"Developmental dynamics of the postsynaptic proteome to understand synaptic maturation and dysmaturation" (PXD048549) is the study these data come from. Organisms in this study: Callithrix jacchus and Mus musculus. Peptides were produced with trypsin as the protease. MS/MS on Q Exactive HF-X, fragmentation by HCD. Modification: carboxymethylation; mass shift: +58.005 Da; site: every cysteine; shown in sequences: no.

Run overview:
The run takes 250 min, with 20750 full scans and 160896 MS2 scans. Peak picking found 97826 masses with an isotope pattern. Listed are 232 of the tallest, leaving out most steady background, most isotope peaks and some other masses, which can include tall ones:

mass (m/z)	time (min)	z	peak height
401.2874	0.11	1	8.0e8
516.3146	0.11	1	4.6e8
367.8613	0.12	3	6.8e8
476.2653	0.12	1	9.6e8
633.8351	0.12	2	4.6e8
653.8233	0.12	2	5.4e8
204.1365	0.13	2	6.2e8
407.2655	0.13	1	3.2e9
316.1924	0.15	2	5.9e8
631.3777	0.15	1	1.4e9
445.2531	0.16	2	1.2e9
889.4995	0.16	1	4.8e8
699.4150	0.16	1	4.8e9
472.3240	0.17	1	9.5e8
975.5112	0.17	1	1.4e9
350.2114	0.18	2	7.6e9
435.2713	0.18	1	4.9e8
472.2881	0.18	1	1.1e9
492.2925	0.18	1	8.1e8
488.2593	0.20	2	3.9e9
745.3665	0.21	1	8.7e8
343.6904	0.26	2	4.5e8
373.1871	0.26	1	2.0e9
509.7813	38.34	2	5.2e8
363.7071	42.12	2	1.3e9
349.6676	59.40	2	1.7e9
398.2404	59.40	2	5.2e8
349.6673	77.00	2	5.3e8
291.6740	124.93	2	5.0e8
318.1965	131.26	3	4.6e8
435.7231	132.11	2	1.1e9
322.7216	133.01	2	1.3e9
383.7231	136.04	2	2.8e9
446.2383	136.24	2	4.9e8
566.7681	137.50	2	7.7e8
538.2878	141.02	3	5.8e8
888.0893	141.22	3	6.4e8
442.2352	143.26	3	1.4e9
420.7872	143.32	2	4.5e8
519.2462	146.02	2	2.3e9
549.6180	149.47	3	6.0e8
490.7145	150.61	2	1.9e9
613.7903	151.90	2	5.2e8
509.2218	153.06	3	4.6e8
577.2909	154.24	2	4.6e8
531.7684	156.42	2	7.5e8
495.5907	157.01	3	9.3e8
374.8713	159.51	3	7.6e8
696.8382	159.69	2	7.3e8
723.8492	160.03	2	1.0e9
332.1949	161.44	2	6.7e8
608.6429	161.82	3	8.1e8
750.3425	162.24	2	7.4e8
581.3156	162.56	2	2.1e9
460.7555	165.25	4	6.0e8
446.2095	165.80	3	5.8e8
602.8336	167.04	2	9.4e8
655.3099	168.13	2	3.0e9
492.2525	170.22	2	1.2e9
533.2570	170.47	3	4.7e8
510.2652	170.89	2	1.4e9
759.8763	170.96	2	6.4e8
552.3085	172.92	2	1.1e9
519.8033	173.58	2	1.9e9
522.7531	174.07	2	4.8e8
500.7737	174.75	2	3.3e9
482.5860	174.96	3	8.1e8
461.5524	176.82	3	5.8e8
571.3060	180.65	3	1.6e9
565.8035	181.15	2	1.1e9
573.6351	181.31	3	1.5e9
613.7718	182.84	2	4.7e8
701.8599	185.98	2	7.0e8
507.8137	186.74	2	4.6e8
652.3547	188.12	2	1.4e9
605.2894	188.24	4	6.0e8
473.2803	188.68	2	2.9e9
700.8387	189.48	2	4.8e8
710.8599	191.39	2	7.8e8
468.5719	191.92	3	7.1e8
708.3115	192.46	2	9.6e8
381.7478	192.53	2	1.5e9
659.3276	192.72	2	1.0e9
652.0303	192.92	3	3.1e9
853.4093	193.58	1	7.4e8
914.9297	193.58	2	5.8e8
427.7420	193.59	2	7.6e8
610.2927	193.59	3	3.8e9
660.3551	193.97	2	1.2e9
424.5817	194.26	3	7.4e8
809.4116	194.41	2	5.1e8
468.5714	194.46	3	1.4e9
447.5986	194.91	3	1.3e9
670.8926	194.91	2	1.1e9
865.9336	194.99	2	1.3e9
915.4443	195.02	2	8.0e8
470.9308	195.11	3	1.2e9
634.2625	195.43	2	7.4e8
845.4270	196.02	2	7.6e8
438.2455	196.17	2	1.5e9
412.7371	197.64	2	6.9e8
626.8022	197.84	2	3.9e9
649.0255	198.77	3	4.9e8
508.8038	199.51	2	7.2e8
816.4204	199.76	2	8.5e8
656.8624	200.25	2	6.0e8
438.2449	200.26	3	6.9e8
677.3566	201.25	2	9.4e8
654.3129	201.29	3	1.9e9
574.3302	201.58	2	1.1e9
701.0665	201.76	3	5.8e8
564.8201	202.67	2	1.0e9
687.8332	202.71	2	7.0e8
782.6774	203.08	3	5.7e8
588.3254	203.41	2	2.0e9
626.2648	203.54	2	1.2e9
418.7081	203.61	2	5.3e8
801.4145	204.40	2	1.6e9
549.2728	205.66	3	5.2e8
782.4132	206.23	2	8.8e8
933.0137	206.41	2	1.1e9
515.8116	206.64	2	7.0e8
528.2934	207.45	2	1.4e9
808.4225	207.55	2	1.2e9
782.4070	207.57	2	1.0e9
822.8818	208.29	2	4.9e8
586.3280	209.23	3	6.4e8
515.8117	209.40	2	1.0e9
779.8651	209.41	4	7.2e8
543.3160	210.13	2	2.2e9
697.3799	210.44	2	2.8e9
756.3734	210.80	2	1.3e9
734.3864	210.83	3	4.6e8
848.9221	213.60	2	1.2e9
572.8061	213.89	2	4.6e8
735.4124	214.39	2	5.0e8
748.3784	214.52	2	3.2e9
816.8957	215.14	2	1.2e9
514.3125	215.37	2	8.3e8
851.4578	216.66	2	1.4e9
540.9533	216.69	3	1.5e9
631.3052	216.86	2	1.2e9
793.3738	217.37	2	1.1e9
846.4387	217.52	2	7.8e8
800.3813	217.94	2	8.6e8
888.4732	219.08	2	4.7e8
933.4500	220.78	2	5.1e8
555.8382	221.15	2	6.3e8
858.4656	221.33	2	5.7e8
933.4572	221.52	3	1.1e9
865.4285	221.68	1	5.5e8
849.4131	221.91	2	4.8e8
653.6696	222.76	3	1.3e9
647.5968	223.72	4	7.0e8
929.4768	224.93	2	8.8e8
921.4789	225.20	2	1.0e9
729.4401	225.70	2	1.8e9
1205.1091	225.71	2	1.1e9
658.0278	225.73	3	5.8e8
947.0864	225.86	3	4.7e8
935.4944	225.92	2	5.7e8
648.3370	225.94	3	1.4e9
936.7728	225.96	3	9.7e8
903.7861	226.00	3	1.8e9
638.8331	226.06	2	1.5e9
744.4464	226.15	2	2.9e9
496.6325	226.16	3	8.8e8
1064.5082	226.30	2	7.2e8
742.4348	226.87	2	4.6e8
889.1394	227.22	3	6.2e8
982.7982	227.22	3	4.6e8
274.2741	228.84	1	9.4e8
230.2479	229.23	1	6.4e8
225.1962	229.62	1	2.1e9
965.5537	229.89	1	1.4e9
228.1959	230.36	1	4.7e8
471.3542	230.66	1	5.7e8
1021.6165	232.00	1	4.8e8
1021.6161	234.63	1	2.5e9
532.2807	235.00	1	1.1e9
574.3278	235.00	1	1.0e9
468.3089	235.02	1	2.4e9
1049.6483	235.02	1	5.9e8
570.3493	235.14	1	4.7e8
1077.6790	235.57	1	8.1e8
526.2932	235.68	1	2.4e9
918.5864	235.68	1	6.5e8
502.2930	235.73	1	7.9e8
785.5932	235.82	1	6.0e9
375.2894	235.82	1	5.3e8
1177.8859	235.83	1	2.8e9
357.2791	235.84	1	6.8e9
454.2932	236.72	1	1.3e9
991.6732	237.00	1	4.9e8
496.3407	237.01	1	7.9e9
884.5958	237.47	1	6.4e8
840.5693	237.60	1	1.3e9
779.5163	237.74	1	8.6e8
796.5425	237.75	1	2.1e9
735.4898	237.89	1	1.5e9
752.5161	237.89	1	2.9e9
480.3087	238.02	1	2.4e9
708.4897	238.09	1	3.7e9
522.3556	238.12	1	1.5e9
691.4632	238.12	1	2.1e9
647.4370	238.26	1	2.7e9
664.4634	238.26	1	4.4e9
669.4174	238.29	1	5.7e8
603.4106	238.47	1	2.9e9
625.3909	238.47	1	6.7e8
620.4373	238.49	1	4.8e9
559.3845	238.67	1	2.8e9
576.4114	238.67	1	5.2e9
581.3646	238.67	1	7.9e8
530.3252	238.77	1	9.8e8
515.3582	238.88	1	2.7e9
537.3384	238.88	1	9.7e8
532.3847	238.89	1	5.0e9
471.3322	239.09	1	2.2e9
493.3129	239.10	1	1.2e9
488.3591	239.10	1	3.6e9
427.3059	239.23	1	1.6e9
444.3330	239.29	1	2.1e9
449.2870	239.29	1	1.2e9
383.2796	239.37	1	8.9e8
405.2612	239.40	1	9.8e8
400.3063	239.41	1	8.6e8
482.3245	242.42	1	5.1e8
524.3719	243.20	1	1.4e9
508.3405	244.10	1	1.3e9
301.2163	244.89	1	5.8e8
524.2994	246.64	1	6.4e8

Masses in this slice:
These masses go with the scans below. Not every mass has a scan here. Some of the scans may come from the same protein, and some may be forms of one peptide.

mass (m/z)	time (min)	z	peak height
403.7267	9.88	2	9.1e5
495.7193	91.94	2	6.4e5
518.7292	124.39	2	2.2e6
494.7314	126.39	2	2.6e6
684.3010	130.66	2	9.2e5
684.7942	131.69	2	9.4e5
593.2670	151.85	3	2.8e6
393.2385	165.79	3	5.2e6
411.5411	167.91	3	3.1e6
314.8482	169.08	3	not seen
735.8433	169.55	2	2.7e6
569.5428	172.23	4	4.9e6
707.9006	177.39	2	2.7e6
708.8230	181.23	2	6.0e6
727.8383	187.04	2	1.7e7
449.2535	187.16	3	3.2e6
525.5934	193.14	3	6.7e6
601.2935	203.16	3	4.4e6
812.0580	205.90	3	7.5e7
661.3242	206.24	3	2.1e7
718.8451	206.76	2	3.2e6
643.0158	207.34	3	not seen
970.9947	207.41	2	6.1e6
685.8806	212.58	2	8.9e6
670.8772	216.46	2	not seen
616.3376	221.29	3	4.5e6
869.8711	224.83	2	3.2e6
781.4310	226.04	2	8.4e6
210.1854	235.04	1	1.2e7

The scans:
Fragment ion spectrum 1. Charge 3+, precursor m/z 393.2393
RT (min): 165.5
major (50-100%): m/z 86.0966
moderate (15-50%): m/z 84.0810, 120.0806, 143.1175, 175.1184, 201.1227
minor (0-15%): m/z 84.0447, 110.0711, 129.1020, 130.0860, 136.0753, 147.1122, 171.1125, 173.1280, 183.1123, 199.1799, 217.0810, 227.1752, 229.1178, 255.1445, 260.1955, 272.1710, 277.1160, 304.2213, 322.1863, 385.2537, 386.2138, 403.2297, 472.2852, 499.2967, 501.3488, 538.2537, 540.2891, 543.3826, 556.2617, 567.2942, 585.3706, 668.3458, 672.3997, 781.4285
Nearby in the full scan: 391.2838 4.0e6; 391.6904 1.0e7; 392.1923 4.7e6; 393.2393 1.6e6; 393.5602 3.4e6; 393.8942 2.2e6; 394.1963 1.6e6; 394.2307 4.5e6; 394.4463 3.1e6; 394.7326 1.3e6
Annotated peaks:
175.1184  y1
403.2297  y3
540.2891  y4
668.3458  y5
781.4285  y6
171.1125  b2
143.1175  a2
199.1799  int(LL-CO)
201.1227  int(VE-CO)
227.1752  int(LL)
229.1178  int(VE)
84.0447  E-H2O immonium
86.0966  L/I immonium
110.0711  H immonium
Proposed sequence: AVLLLQHVER
How sure: 0.99

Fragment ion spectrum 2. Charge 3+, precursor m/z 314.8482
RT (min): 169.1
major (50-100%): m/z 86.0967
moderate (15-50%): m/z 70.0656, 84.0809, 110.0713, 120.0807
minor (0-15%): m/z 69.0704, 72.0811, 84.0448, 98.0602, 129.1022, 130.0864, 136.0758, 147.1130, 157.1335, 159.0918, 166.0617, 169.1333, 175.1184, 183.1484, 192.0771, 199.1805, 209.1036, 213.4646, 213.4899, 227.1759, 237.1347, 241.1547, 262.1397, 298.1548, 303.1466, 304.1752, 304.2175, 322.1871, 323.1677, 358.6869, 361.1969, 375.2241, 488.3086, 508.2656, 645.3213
Annotated peaks:
175.1184  y1
322.1871  y2
508.2656  y3
645.3213  y4
323.1677  y4++
358.6869  y5++
227.1759  b2
304.1752  y2-H2O
199.1805  a2
209.1036  int(AH)
86.0967  L/I immonium
110.0713  H immonium
120.0807  F immonium
159.0918  W immonium
Proposed sequence: LIAHWFR
How sure: 0.99

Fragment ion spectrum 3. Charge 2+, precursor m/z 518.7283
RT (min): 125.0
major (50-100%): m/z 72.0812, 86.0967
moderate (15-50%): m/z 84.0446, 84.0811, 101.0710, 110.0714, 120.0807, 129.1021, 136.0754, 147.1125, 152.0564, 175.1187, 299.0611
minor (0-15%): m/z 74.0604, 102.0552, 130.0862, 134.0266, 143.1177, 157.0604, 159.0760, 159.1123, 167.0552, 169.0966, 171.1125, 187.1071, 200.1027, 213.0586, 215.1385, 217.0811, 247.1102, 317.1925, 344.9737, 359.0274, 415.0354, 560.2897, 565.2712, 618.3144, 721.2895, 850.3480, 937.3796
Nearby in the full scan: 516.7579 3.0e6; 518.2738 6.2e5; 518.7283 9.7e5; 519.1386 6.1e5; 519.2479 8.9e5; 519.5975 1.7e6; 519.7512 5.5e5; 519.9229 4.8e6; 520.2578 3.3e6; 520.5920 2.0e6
Annotated peaks:
175.1187  y1
317.1925  y3
560.2897  y5
850.3480  y7
937.3796  y8
187.1071  b2
169.0966  b2-H2O
159.1123  a2
72.0812  V immonium
84.0446  E-H2O immonium
102.0552  E immonium
Proposed sequence: VSECGWAAR
How sure: 0.99

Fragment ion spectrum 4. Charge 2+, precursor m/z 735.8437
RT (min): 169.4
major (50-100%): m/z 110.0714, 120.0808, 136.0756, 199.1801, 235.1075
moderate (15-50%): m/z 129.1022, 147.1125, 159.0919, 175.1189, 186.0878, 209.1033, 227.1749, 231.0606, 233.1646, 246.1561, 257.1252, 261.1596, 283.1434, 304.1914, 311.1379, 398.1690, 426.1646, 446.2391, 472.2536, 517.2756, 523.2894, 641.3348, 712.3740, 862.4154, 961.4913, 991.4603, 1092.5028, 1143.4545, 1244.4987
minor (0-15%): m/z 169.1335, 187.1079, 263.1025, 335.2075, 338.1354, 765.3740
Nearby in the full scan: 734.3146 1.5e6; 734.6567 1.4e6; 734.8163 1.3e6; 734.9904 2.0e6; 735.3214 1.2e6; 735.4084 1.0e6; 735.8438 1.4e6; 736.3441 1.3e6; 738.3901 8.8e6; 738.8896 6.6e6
Annotated peaks:
147.1125  y1
523.2894  y4
1143.4545  y9
1244.4987  y10
227.1749  b2
129.1022  y1-H2O
199.1801  a2
120.0808  F immonium
Proposed sequence: LLTDCNTETFQK
How sure: 0.90

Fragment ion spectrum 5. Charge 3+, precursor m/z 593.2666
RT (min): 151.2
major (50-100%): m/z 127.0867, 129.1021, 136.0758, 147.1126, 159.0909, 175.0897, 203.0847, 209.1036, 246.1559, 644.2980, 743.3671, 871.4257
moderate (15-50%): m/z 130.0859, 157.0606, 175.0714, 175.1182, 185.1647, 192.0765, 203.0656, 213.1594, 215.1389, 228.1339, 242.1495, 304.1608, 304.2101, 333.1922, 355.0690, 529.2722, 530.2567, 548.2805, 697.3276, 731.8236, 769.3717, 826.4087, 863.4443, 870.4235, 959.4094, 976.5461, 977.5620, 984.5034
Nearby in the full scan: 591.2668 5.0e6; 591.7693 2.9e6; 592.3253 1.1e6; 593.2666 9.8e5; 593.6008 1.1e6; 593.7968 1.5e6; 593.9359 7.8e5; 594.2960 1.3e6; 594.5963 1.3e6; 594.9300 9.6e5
Annotated peaks:
147.1126  y1
333.1922  y2
548.2805  y5
731.8236  y14++
203.0656  b2
129.1021  y1-H2O
130.0859  y1-NH3
175.0714  a2
159.0909  W immonium
Proposed sequence: SDLPGSDKDAEDGSAWK
How sure: 0.90
Likely interfering peptide: AMLQVNPEER, charge 2, m/z 593.80; its peaks: y1 175.1182, b2 203.0847, y2 304.1608, y4 530.2567, y5 644.2980, y6 743.3671, y7 871.4257, y8 984.5034

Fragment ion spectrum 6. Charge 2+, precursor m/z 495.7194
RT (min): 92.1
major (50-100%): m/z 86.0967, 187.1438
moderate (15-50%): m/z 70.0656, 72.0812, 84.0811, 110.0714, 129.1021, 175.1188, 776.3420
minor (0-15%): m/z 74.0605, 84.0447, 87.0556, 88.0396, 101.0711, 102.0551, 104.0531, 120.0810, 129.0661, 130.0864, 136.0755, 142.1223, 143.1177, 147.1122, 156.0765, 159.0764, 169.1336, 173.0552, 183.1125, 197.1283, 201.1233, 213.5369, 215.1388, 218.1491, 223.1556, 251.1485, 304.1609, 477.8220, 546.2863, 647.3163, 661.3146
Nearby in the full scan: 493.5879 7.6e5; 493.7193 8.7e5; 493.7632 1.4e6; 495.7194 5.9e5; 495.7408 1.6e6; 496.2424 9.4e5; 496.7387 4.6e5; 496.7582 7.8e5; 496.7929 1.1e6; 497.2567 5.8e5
Annotated peaks:
175.1188  y1
647.3163  y5
173.0552  b2
88.0396  a1
70.0656  P immonium
74.0605  T immonium
86.0967  L/I immonium
87.0556  N immonium
Proposed sequence: DGGNPLCTR
How sure: 0.90

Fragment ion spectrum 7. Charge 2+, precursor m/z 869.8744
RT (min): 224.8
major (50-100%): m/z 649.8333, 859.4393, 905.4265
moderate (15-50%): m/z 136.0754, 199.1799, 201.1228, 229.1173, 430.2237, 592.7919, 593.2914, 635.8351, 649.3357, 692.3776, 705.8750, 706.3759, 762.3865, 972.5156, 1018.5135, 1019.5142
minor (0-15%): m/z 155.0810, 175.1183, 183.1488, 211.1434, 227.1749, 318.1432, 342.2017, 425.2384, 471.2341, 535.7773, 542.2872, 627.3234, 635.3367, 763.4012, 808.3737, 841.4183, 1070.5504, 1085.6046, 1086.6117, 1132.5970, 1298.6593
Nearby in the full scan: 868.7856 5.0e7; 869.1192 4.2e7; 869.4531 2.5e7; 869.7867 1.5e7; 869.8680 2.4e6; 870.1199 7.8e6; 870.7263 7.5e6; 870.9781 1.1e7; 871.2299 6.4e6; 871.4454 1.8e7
Annotated peaks:
175.1183  y1
841.4183  y7
136.0754  Y immonium
Proposed sequence: CSNDSFSVIADYFGR
How sure: 0.60
Not ruled out: anything else (0.40)

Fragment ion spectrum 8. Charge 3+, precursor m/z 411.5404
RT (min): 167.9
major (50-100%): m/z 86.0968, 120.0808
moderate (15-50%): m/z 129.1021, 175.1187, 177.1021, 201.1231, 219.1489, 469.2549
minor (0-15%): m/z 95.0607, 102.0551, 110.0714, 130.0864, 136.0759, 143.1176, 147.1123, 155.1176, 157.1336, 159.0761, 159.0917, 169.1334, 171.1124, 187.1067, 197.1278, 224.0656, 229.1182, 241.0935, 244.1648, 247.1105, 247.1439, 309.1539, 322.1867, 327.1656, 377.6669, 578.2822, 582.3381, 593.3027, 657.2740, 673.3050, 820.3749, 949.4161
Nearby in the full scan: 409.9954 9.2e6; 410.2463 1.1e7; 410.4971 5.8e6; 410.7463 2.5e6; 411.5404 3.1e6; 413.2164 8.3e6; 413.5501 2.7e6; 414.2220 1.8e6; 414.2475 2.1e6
Annotated peaks:
175.1187  y1
673.3050  y5
820.3749  y6
949.4161  y7
157.1336  a2
86.0968  L/I immonium
102.0551  E immonium
110.0714  H immonium
120.0808  F immonium
Proposed sequence: IAVEFCHVTR
How sure: 0.90

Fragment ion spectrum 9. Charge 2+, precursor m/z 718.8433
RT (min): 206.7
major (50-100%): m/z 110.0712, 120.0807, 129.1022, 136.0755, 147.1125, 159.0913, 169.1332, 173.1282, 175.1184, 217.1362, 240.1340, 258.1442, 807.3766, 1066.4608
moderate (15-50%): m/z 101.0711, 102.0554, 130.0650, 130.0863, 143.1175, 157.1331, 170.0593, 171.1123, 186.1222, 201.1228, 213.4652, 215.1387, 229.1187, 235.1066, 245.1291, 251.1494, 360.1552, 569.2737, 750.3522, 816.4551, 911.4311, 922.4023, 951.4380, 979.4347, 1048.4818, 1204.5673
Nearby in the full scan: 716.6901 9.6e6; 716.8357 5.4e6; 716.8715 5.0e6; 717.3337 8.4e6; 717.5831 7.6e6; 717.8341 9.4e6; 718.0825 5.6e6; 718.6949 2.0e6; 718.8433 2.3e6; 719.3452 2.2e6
Annotated peaks:
175.1184  y1
750.3522  y6
807.3766  y7
922.4023  y8
979.4347  y9
1066.4608  y10
171.1123  b2
258.1442  b3
240.1340  b3-H2O
143.1175  a2
120.0807  F immonium
Proposed sequence: GLSISGN(+0.98)GPCLGFR
How sure: 0.99

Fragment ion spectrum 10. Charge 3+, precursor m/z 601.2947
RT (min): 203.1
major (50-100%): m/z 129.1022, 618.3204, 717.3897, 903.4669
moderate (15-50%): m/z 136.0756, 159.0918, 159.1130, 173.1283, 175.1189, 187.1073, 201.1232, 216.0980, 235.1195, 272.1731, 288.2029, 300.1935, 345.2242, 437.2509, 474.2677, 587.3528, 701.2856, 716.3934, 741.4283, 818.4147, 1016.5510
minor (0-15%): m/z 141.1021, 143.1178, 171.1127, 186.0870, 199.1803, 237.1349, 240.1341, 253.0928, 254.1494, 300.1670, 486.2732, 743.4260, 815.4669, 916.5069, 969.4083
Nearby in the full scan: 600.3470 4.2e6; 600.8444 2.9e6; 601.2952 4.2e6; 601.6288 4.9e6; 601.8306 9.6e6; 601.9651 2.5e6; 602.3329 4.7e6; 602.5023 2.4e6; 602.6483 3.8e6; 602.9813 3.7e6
Annotated peaks:
175.1189  y1
288.2029  y2
474.2677  y4
587.3528  y5
716.3934  y6
815.4669  y7
916.5069  y8
253.0928  b2
701.2856  b6
969.4083  b9-H2O
Proposed sequence: DHSDFVGQTVELGELR
How sure: 0.99
Likely interfering peptide: SVLWVSADGLR, charge 2, m/z 601.83; its peaks: b2 187.1073, b3 300.1935, y3 345.2242, b4 486.2732, y6 618.3204, y7 717.3897, y8 903.4669, y9 1016.5510

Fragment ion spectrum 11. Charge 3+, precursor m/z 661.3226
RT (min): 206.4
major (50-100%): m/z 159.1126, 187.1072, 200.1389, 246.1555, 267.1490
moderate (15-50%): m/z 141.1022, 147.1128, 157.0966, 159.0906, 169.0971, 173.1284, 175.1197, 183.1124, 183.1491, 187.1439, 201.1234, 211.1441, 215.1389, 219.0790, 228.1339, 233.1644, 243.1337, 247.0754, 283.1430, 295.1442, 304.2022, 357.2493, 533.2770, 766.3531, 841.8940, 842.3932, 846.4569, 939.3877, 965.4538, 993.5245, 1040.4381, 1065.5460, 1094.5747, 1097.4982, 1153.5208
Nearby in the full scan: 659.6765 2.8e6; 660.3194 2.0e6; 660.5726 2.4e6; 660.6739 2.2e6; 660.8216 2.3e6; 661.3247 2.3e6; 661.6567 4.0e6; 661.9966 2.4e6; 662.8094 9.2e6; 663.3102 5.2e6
Annotated peaks:
175.1197  y1
246.1555  y2
939.3877  y7
1040.4381  y8
1153.5208  y9
841.8940  y15++
187.1072  b2
169.0971  b2-H2O
159.1126  a2
842.3932  y15++ iso1
Proposed sequence: SVIGSGSQLLTHYYDDAR
How sure: 0.90

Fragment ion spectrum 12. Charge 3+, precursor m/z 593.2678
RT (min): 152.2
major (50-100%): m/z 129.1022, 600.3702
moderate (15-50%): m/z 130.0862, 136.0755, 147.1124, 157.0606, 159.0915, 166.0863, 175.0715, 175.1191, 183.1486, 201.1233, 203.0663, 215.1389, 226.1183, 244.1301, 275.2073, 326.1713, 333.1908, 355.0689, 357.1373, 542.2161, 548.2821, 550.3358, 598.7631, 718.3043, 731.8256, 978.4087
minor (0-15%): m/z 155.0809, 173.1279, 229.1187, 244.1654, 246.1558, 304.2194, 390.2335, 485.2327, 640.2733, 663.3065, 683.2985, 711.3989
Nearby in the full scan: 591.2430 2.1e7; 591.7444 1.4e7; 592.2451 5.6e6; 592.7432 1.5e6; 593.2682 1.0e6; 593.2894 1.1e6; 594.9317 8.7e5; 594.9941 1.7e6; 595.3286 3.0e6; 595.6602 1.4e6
Same precursor as scan 5. Recurring here: scan 5's b2, y1, y2, y5 and y14++.
Annotated peaks:
147.1124  y1
333.1908  y2
548.2821  y5
663.3065  y6
978.4087  y9
683.2985  y13++
731.8256  y14++
203.0663  b2
129.1022  y1-H2O
130.0862  y1-NH3
175.0715  a2
326.1713  int(DLP)
357.1373  int(PGSD)
485.2327  int(PGSDK)
159.0915  W immonium
Proposed sequence: SDLPGSDKDAEDGSAWK
How sure: 0.99

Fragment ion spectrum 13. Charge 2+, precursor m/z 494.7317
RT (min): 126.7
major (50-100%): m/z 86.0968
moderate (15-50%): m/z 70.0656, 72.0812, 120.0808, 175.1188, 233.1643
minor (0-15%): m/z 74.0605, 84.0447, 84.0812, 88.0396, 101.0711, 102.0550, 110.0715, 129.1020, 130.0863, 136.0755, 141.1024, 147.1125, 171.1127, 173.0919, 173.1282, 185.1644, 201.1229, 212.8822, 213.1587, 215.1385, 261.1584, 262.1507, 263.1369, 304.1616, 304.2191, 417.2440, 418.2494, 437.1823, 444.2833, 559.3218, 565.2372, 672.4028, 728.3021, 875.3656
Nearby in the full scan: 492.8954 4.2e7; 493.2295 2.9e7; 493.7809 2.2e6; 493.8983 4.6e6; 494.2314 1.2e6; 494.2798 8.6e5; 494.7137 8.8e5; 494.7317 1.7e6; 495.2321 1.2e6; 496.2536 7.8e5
Annotated peaks:
175.1188  y1
437.1823  y3
565.2372  y4
728.3021  y5
875.3656  y6
261.1584  b2
233.1643  a2
74.0605  T immonium
84.0447  Q-NH3 immonium
86.0968  L/I immonium
101.0711  Q immonium
120.0808  F immonium
136.0755  Y immonium
Proposed sequence: IFYQTCR
How sure: 0.98

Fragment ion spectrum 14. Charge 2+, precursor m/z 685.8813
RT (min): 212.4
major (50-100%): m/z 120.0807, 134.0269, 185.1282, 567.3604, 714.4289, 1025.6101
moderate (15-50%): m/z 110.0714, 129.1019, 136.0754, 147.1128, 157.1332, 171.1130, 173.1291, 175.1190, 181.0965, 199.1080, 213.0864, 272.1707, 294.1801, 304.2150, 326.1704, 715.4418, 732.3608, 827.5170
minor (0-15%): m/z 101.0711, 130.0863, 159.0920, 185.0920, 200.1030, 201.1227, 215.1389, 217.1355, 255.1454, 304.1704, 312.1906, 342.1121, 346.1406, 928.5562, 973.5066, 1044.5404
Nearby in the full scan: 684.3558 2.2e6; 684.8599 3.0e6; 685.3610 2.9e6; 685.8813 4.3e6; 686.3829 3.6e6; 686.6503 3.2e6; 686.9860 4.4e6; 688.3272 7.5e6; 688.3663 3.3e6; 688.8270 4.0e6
Annotated peaks:
175.1190  y1
272.1707  y2
567.3604  y5
714.4289  y6
827.5170  y7
928.5562  y8
1025.6101  y9
185.1282  b2
346.1406  b3
255.1454  y2-NH3
157.1332  a2
171.1130  int(PT-CO)
181.0965  int(PT-H2O)
199.1080  int(PT)
215.1389  int(TI)
294.1801  int(PTI-H2O)
312.1906  int(PTI)
120.0807  F immonium
Proposed sequence: ALCPTIFPVVPR
How sure: 0.99

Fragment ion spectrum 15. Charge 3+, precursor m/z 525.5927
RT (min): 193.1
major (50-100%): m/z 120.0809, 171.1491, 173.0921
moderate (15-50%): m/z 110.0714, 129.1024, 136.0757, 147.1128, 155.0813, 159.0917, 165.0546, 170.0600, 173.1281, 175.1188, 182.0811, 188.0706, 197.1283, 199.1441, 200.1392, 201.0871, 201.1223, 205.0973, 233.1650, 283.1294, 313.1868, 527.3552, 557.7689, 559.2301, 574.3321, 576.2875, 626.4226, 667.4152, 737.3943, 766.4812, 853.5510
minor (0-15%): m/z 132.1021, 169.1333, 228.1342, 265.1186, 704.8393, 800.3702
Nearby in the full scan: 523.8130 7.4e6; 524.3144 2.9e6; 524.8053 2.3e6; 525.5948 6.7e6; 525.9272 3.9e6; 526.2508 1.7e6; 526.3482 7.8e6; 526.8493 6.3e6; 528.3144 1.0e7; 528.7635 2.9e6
Annotated peaks:
147.1128  y1
559.2301  y4
800.3702  y6
557.7689  y10++
201.0871  b2
129.1024  y1-H2O
173.0921  a2
110.0714  H immonium
120.0809  F immonium
Proposed sequence: AEFLGSGLLQHNCK
How sure: 0.90
Likely interfering peptide: VVNIVPVIAK, charge 2, m/z 526.35; its peaks: b2 199.1441, b3 313.1868, y5 527.3552, y6 626.4226, y8 853.5510

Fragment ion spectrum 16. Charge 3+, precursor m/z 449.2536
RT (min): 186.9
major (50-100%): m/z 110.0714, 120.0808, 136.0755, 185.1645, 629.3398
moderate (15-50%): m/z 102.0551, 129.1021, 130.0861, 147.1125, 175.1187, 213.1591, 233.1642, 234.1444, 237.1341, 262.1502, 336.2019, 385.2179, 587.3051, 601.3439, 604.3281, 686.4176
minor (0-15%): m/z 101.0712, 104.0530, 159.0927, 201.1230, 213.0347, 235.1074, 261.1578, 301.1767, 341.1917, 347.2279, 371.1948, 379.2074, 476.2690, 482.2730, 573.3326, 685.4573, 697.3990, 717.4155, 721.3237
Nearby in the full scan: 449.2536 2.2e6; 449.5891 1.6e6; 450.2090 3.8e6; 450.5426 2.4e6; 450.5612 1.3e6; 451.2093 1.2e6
Annotated peaks:
147.1125  y1
234.1444  y2
347.2279  y3
476.2690  y4
604.3281  y5
717.4155  y6
385.2179  b3
482.2730  b4
629.3398  b5
129.1021  y1-H2O
130.0861  y1-NH3
587.3051  y5-NH3
601.3439  a5
371.1948  int(IQE)
101.0712  Q immonium
102.0551  E immonium
120.0808  F immonium
Proposed sequence: IRDPFIQEISK
How sure: 0.99

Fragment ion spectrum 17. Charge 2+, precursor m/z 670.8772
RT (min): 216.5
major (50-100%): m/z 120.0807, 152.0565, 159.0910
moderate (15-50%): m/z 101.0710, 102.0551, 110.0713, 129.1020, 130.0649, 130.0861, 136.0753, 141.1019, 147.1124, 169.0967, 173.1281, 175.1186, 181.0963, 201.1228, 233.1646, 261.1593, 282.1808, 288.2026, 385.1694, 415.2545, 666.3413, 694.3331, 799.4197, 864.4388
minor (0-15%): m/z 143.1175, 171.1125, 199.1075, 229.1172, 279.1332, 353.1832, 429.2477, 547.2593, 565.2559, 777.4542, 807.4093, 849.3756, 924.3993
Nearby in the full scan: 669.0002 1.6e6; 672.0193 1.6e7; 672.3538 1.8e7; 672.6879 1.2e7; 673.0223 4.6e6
Annotated peaks:
415.2545  y4
799.4197  y8
261.1593  b2
429.2477  b4
233.1646  a2
282.1808  int(PAI)
385.1694  int(PGTE)
102.0551  E immonium
120.0807  F immonium
Proposed sequence: IFPAIPGTEPTVV
How sure: 0.75
Not ruled out: anything else (0.25)

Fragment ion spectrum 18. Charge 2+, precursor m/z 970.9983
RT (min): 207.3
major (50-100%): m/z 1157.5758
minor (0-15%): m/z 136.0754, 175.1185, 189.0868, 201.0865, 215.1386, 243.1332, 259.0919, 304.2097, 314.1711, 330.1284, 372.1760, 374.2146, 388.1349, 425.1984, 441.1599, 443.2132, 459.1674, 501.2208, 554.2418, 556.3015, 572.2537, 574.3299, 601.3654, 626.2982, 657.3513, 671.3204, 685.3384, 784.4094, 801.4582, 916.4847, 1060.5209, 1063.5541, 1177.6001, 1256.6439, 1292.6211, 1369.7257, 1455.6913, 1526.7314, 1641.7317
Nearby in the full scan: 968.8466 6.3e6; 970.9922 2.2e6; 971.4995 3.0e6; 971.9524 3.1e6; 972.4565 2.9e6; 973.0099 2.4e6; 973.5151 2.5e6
Annotated peaks:
175.1185  y1
1526.7314  y12
671.3204  b6
784.4094  b7
1256.6439  b11
136.0754  Y immonium
Proposed sequence: ALVEEEITRNTTPM(+15.99)YR at M+2
How sure: 0.60
Not ruled out: anything else (0.40)

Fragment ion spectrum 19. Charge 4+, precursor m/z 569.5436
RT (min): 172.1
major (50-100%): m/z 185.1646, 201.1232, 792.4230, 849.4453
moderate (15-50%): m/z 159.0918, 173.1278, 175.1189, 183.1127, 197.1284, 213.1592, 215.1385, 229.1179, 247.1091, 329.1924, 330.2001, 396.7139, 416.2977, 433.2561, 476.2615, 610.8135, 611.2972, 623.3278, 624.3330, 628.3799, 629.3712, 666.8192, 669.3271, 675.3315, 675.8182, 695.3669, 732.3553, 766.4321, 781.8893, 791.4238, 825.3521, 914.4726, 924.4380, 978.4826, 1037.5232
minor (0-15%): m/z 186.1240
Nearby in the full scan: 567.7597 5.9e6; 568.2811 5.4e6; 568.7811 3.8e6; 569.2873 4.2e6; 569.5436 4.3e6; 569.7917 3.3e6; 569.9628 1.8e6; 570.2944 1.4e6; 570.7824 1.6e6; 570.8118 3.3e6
Annotated peaks:
175.1189  y1
629.3712  y5
766.4321  y6
610.8135  y10++
675.3315  y11++
781.8893  y13++
213.1592  b2
666.8192  y11-NH3++
695.3669  b7-NH3
1037.5232  b10-NH3
185.1646  a2
Proposed sequence: LVEVN(+0.98)GVNVESETHHQVVQR at M+1
How sure: 0.85
Not ruled out: anything else (0.15)

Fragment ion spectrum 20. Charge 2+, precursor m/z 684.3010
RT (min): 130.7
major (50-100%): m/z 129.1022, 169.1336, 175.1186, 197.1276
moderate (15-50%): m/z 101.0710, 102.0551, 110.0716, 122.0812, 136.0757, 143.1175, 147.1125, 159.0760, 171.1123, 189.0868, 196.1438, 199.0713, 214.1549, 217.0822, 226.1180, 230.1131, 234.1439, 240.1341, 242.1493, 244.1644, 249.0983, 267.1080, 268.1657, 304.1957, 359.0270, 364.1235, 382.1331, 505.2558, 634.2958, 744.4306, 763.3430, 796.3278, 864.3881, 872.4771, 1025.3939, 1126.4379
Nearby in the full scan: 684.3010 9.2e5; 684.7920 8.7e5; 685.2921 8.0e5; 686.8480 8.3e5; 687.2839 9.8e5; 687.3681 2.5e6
Annotated peaks:
175.1186  y1
505.2558  y4
634.2958  y5
763.3430  y6
864.3881  y7
1025.3939  y8
1126.4379  y9
242.1493  b2
101.0710  a1
214.1549  a2
102.0551  E immonium
Proposed sequence: QLTCTEEMAQR
How sure: 0.99

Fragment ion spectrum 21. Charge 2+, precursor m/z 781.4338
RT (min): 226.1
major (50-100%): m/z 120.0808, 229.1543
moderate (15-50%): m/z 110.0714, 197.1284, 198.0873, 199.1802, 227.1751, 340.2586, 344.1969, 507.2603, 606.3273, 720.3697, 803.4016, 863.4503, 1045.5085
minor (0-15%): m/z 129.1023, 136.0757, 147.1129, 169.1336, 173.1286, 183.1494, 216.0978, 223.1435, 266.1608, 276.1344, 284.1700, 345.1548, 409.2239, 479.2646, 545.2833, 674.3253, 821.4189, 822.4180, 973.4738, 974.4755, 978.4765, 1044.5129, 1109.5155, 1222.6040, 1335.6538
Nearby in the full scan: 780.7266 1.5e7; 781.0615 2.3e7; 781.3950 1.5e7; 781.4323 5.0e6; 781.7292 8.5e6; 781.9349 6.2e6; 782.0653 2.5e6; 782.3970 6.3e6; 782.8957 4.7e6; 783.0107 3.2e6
Annotated peaks:
147.1129  y1
863.4503  y7
978.4765  y8
1109.5155  y9
1222.6040  y10
227.1751  b2
340.2586  b3
129.1023  y1-H2O
199.1802  a2
120.0808  F immonium
Proposed sequence: LIILMDPFEETLK
How sure: 0.99

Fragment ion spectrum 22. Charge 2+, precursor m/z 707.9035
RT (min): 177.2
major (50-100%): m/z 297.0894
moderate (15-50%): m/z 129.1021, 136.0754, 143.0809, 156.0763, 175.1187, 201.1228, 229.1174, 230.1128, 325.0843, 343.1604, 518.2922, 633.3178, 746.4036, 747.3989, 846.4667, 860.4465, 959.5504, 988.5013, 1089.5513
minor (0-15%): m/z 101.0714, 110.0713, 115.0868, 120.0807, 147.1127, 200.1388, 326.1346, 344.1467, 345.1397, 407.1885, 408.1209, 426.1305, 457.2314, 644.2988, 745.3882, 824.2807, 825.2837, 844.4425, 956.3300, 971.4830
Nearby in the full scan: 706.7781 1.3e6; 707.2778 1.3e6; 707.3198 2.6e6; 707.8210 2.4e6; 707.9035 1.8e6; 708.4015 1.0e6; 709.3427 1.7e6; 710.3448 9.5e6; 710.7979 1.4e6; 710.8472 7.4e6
Annotated peaks:
147.1127  y1
747.3989  y7
846.4667  y8
959.5504  y9
229.1174  b2
343.1604  b3
129.1021  y1-H2O
326.1346  b3-NH3
201.1228  a2
101.0714  Q immonium
Proposed sequence: VENLLVSNQGTIK
How sure: 0.90
Likely interfering peptide: CYTQNIDTLER, charge 2, m/z 707.32; its peaks: y1 175.1187, b2 325.0843, b3 426.1305, y4 518.2922, y5 633.3178, y6 746.4036, y7 860.4465, y8 988.5013, y9 1089.5513

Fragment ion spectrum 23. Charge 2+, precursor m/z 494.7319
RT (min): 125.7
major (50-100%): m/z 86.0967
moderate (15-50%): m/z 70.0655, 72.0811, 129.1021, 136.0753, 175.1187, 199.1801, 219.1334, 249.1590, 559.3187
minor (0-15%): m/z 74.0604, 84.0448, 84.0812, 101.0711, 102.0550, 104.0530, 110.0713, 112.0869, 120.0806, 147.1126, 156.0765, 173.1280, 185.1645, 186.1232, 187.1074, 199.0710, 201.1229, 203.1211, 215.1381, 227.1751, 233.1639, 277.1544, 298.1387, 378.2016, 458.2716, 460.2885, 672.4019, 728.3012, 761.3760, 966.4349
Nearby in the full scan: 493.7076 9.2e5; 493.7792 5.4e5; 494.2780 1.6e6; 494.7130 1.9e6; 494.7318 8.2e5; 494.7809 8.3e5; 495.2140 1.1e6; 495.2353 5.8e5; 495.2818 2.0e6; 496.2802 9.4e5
Annotated peaks:
175.1187  y1
728.3012  y5
233.1639  a2
74.0604  T immonium
84.0448  Q-NH3 immonium
86.0967  L/I immonium
101.0711  Q immonium
112.0869  R-NH3 immonium
120.0806  F immonium
136.0753  Y immonium
Proposed sequence: IFYQTCR
How sure: 0.80
Not ruled out: anything else (0.20)

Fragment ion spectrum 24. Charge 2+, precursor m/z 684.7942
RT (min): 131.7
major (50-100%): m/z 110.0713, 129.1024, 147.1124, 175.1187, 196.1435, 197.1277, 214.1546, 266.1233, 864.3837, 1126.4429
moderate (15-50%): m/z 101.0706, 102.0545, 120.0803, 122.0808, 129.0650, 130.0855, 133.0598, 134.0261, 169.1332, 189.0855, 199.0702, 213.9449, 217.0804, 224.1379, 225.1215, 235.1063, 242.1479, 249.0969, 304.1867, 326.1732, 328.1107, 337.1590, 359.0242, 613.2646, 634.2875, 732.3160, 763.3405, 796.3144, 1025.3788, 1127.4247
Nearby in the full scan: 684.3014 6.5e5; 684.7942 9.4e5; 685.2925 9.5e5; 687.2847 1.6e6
Annotated peaks:
175.1187  y1
634.2875  y5
763.3405  y6
864.3837  y7
1025.3788  y8
1126.4429  y9
242.1479  b2
224.1379  b2-H2O
225.1215  b2-NH3
326.1732  b3-NH3
101.0706  a1
214.1546  a2
102.0545  E immonium
Proposed sequence: QLTCTEEMAQR at M+1
How sure: 0.85
Not ruled out: anything else (0.15)

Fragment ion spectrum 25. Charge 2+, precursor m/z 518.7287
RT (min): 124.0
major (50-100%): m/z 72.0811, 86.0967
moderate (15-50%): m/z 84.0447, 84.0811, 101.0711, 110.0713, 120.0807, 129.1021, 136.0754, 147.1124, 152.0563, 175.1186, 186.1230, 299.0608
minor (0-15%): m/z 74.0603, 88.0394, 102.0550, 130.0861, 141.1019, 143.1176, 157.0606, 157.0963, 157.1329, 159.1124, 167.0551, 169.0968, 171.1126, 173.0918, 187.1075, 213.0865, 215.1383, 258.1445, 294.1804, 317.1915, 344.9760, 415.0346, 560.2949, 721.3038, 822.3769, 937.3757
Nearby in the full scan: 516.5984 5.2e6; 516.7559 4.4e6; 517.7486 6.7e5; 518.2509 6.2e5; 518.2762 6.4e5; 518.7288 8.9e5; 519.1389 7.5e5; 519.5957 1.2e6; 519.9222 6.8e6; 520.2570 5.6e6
Same precursor as scan 3. Shared peaks include scan 3's b2, y1, y3, y5 and y8.
Annotated peaks:
175.1186  y1
317.1915  y3
560.2949  y5
721.3038  y6
937.3757  y8
187.1075  b2
169.0968  b2-H2O
159.1124  a2
72.0811  V immonium
84.0447  E-H2O immonium
102.0550  E immonium
Proposed sequence: VSECGWAAR
How sure: 0.99

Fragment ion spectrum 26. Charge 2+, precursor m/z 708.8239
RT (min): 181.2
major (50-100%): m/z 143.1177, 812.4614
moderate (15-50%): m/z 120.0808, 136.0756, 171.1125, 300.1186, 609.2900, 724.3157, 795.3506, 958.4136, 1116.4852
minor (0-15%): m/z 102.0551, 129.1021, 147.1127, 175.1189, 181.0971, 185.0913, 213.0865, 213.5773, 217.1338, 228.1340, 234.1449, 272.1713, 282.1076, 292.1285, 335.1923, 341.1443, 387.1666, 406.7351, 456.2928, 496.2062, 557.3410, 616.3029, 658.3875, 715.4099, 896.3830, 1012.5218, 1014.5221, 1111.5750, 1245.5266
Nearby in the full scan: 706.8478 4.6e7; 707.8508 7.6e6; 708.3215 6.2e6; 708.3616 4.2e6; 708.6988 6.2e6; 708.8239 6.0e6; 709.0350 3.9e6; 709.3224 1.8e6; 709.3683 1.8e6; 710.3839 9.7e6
Annotated peaks:
147.1127  y1
234.1449  y2
335.1923  y3
496.2062  y4
609.2900  y5
724.3157  y6
795.3506  y7
958.4136  y8
1116.4852  y10
1245.5266  y11
171.1125  b2
129.1021  y1-H2O
143.1177  a2
102.0551  E immonium
136.0756  Y immonium
Proposed sequence: GIEGTYADLCTSK at M+1
How sure: 0.99

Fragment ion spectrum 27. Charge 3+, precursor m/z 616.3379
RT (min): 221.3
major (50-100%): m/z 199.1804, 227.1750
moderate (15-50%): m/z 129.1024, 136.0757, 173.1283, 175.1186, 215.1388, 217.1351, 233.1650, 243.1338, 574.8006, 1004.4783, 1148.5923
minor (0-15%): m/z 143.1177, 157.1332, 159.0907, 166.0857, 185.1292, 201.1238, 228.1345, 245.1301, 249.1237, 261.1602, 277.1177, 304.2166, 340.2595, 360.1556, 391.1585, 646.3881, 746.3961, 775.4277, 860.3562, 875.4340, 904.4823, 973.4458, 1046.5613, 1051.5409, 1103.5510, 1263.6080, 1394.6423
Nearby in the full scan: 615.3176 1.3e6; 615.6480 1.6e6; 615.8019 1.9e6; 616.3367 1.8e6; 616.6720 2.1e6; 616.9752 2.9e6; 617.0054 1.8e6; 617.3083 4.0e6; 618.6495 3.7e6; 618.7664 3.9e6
Against scan 21, the neutral mass is about 285.14 Da heavier. Recurring here: that scan's b2 and b3. Shifted by that mass: that scan's y7 to 1148.5923 (y9 here), y8 to 1263.6080 (y10 here).
Annotated peaks:
175.1186  y1
646.3881  y5
775.4277  y6
1051.5409  y8
1148.5923  y9
574.8006  y9++
1263.6080  y10
227.1750  b2
340.2595  b3
199.1804  a2
215.1388  int(TL)
217.1351  int(LM-CO)
245.1301  int(LM)
249.1237  int(FE-CO)
277.1177  int(FE)
360.1556  int(LMD)
Proposed sequence: LIILMDPFEETLKER
How sure: 0.99
Likely interfering peptide: LEFENLVEETSHFVR, charge 3, m/z 616.97; its peaks: b2 243.1338, y6 746.3961, y7 875.4340, y8 1004.4783, y9 1103.5510

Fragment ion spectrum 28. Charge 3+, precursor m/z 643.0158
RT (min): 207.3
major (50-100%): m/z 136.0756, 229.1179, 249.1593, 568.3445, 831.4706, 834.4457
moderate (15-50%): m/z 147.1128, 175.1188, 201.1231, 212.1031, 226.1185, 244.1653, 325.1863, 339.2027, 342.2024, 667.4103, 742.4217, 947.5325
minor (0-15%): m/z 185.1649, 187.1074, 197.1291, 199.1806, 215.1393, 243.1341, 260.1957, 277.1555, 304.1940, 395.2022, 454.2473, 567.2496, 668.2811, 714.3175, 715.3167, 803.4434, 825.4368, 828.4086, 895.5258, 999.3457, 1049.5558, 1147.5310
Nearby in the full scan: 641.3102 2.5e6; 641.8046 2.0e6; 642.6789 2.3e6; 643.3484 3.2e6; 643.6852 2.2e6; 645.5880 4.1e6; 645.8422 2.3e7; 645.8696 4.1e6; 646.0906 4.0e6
Annotated peaks: -
Proposed sequence: no reliable match

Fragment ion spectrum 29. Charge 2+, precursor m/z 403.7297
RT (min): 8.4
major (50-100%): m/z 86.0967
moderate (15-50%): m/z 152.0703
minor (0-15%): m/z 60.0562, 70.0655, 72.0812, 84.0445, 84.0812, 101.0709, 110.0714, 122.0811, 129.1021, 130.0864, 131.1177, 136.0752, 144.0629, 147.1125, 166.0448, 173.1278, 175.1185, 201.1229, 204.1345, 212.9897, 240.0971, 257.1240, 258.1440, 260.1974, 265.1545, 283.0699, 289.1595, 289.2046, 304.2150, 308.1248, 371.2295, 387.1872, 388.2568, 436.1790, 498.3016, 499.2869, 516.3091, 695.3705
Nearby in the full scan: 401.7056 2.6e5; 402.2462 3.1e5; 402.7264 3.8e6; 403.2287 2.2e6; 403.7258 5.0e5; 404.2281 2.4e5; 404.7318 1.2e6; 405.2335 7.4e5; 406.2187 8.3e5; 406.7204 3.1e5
Annotated peaks: -
Proposed sequence: none found

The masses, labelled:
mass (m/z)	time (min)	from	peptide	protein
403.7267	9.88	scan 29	unassigned	-
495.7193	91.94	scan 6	DGGNPLCTR	VPS11
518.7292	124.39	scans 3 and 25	VSECGWAAR	GAK
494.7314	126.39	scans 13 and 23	IFYQTCR	GAK
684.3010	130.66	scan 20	QLTCTEEMAQR	NHERF2
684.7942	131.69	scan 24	QLTCTEEMAQR at M+1	NHERF2
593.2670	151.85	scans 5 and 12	SDLPGSDKDAEDGSAWK	NHERF2
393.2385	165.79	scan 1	AVLLLQHVER	ACSL6
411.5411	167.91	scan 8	IAVEFCHVTR	VPS53
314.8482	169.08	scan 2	LIAHWFR	VPS11
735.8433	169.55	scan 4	LLTDCNTETFQK	VPS53
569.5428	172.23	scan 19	LVEVN(+0.98)GVNVESETHHQVVQR at M+1	NHERF2
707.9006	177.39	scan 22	VENLLVSNQGTIK	GAK
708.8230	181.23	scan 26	GIEGTYADLCTSK at M+1	ACSL6
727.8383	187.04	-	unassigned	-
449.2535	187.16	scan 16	IRDPFIQEISK	ARMCX5-GPRASP2
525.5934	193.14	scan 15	AEFLGSGLLQHNCK	ACSL6
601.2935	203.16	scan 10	DHSDFVGQTVELGELR	GAK
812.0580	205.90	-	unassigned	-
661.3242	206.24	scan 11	SVIGSGSQLLTHYYDDAR	ACSL6
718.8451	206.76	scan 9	GLSISGN(+0.98)GPCLGFR	ACSL6
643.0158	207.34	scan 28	unassigned	-
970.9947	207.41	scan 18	ALVEEEITRNTTPM(+15.99)YR at M+2 (uncertain)	GAK, if the peptide is right
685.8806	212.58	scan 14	ALCPTIFPVVPR	ACSL6
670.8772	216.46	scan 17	IFPAIPGTEPTVV (uncertain)	VPS11, if the peptide is right
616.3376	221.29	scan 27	LIILMDPFEETLKER	ACSL6
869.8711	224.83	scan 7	CSNDSFSVIADYFGR (uncertain)	VPS11, if the peptide is right
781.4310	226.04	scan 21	LIILMDPFEETLK	ACSL6
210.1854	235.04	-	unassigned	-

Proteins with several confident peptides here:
- Scans 1, 9, 11, 14, 15, 21, 26 and 27: 8 peptides of Long-chain-fatty-acid--CoA ligase (ACSL6, U3D011). These scans cover residues 98-115, 124-137, 155-168, 231-240, 248-262, 382-393 and 641-653 of its 722 residues.
- Scans 2 and 6: 2 peptides of Vacuolar protein sorting-associated protein 11 homolog (VPS11, F6YXQ9). These scans cover residues 125-133 and 277-283 of its 944 residues. Scans 7 and 17 may belong here too.
- Scans 3, 10, 13, 22 and 25: 4 peptides of Cyclin-G-associated kinase (GAK, U3EP42). These scans cover residues 24-39, 151-157, 176-188 and 469-477 of its 1311 residues. Scans 18 and 23 may belong here too.
- Scans 4 and 8: 2 peptides of Vacuolar protein sorting-associated protein 53 homolog (VPS53, U3CJD7). These scans cover residues 316-325 and 760-771 of its 832 residues.
- Scans 5, 12, 19, 20 and 24: 3 peptides of Na(+)/H(+) exchange regulatory cofactor NHE-RF (NHERF2, F7H937). These scans cover residues 56-75, 100-110 and 275-291 of its 337 residues.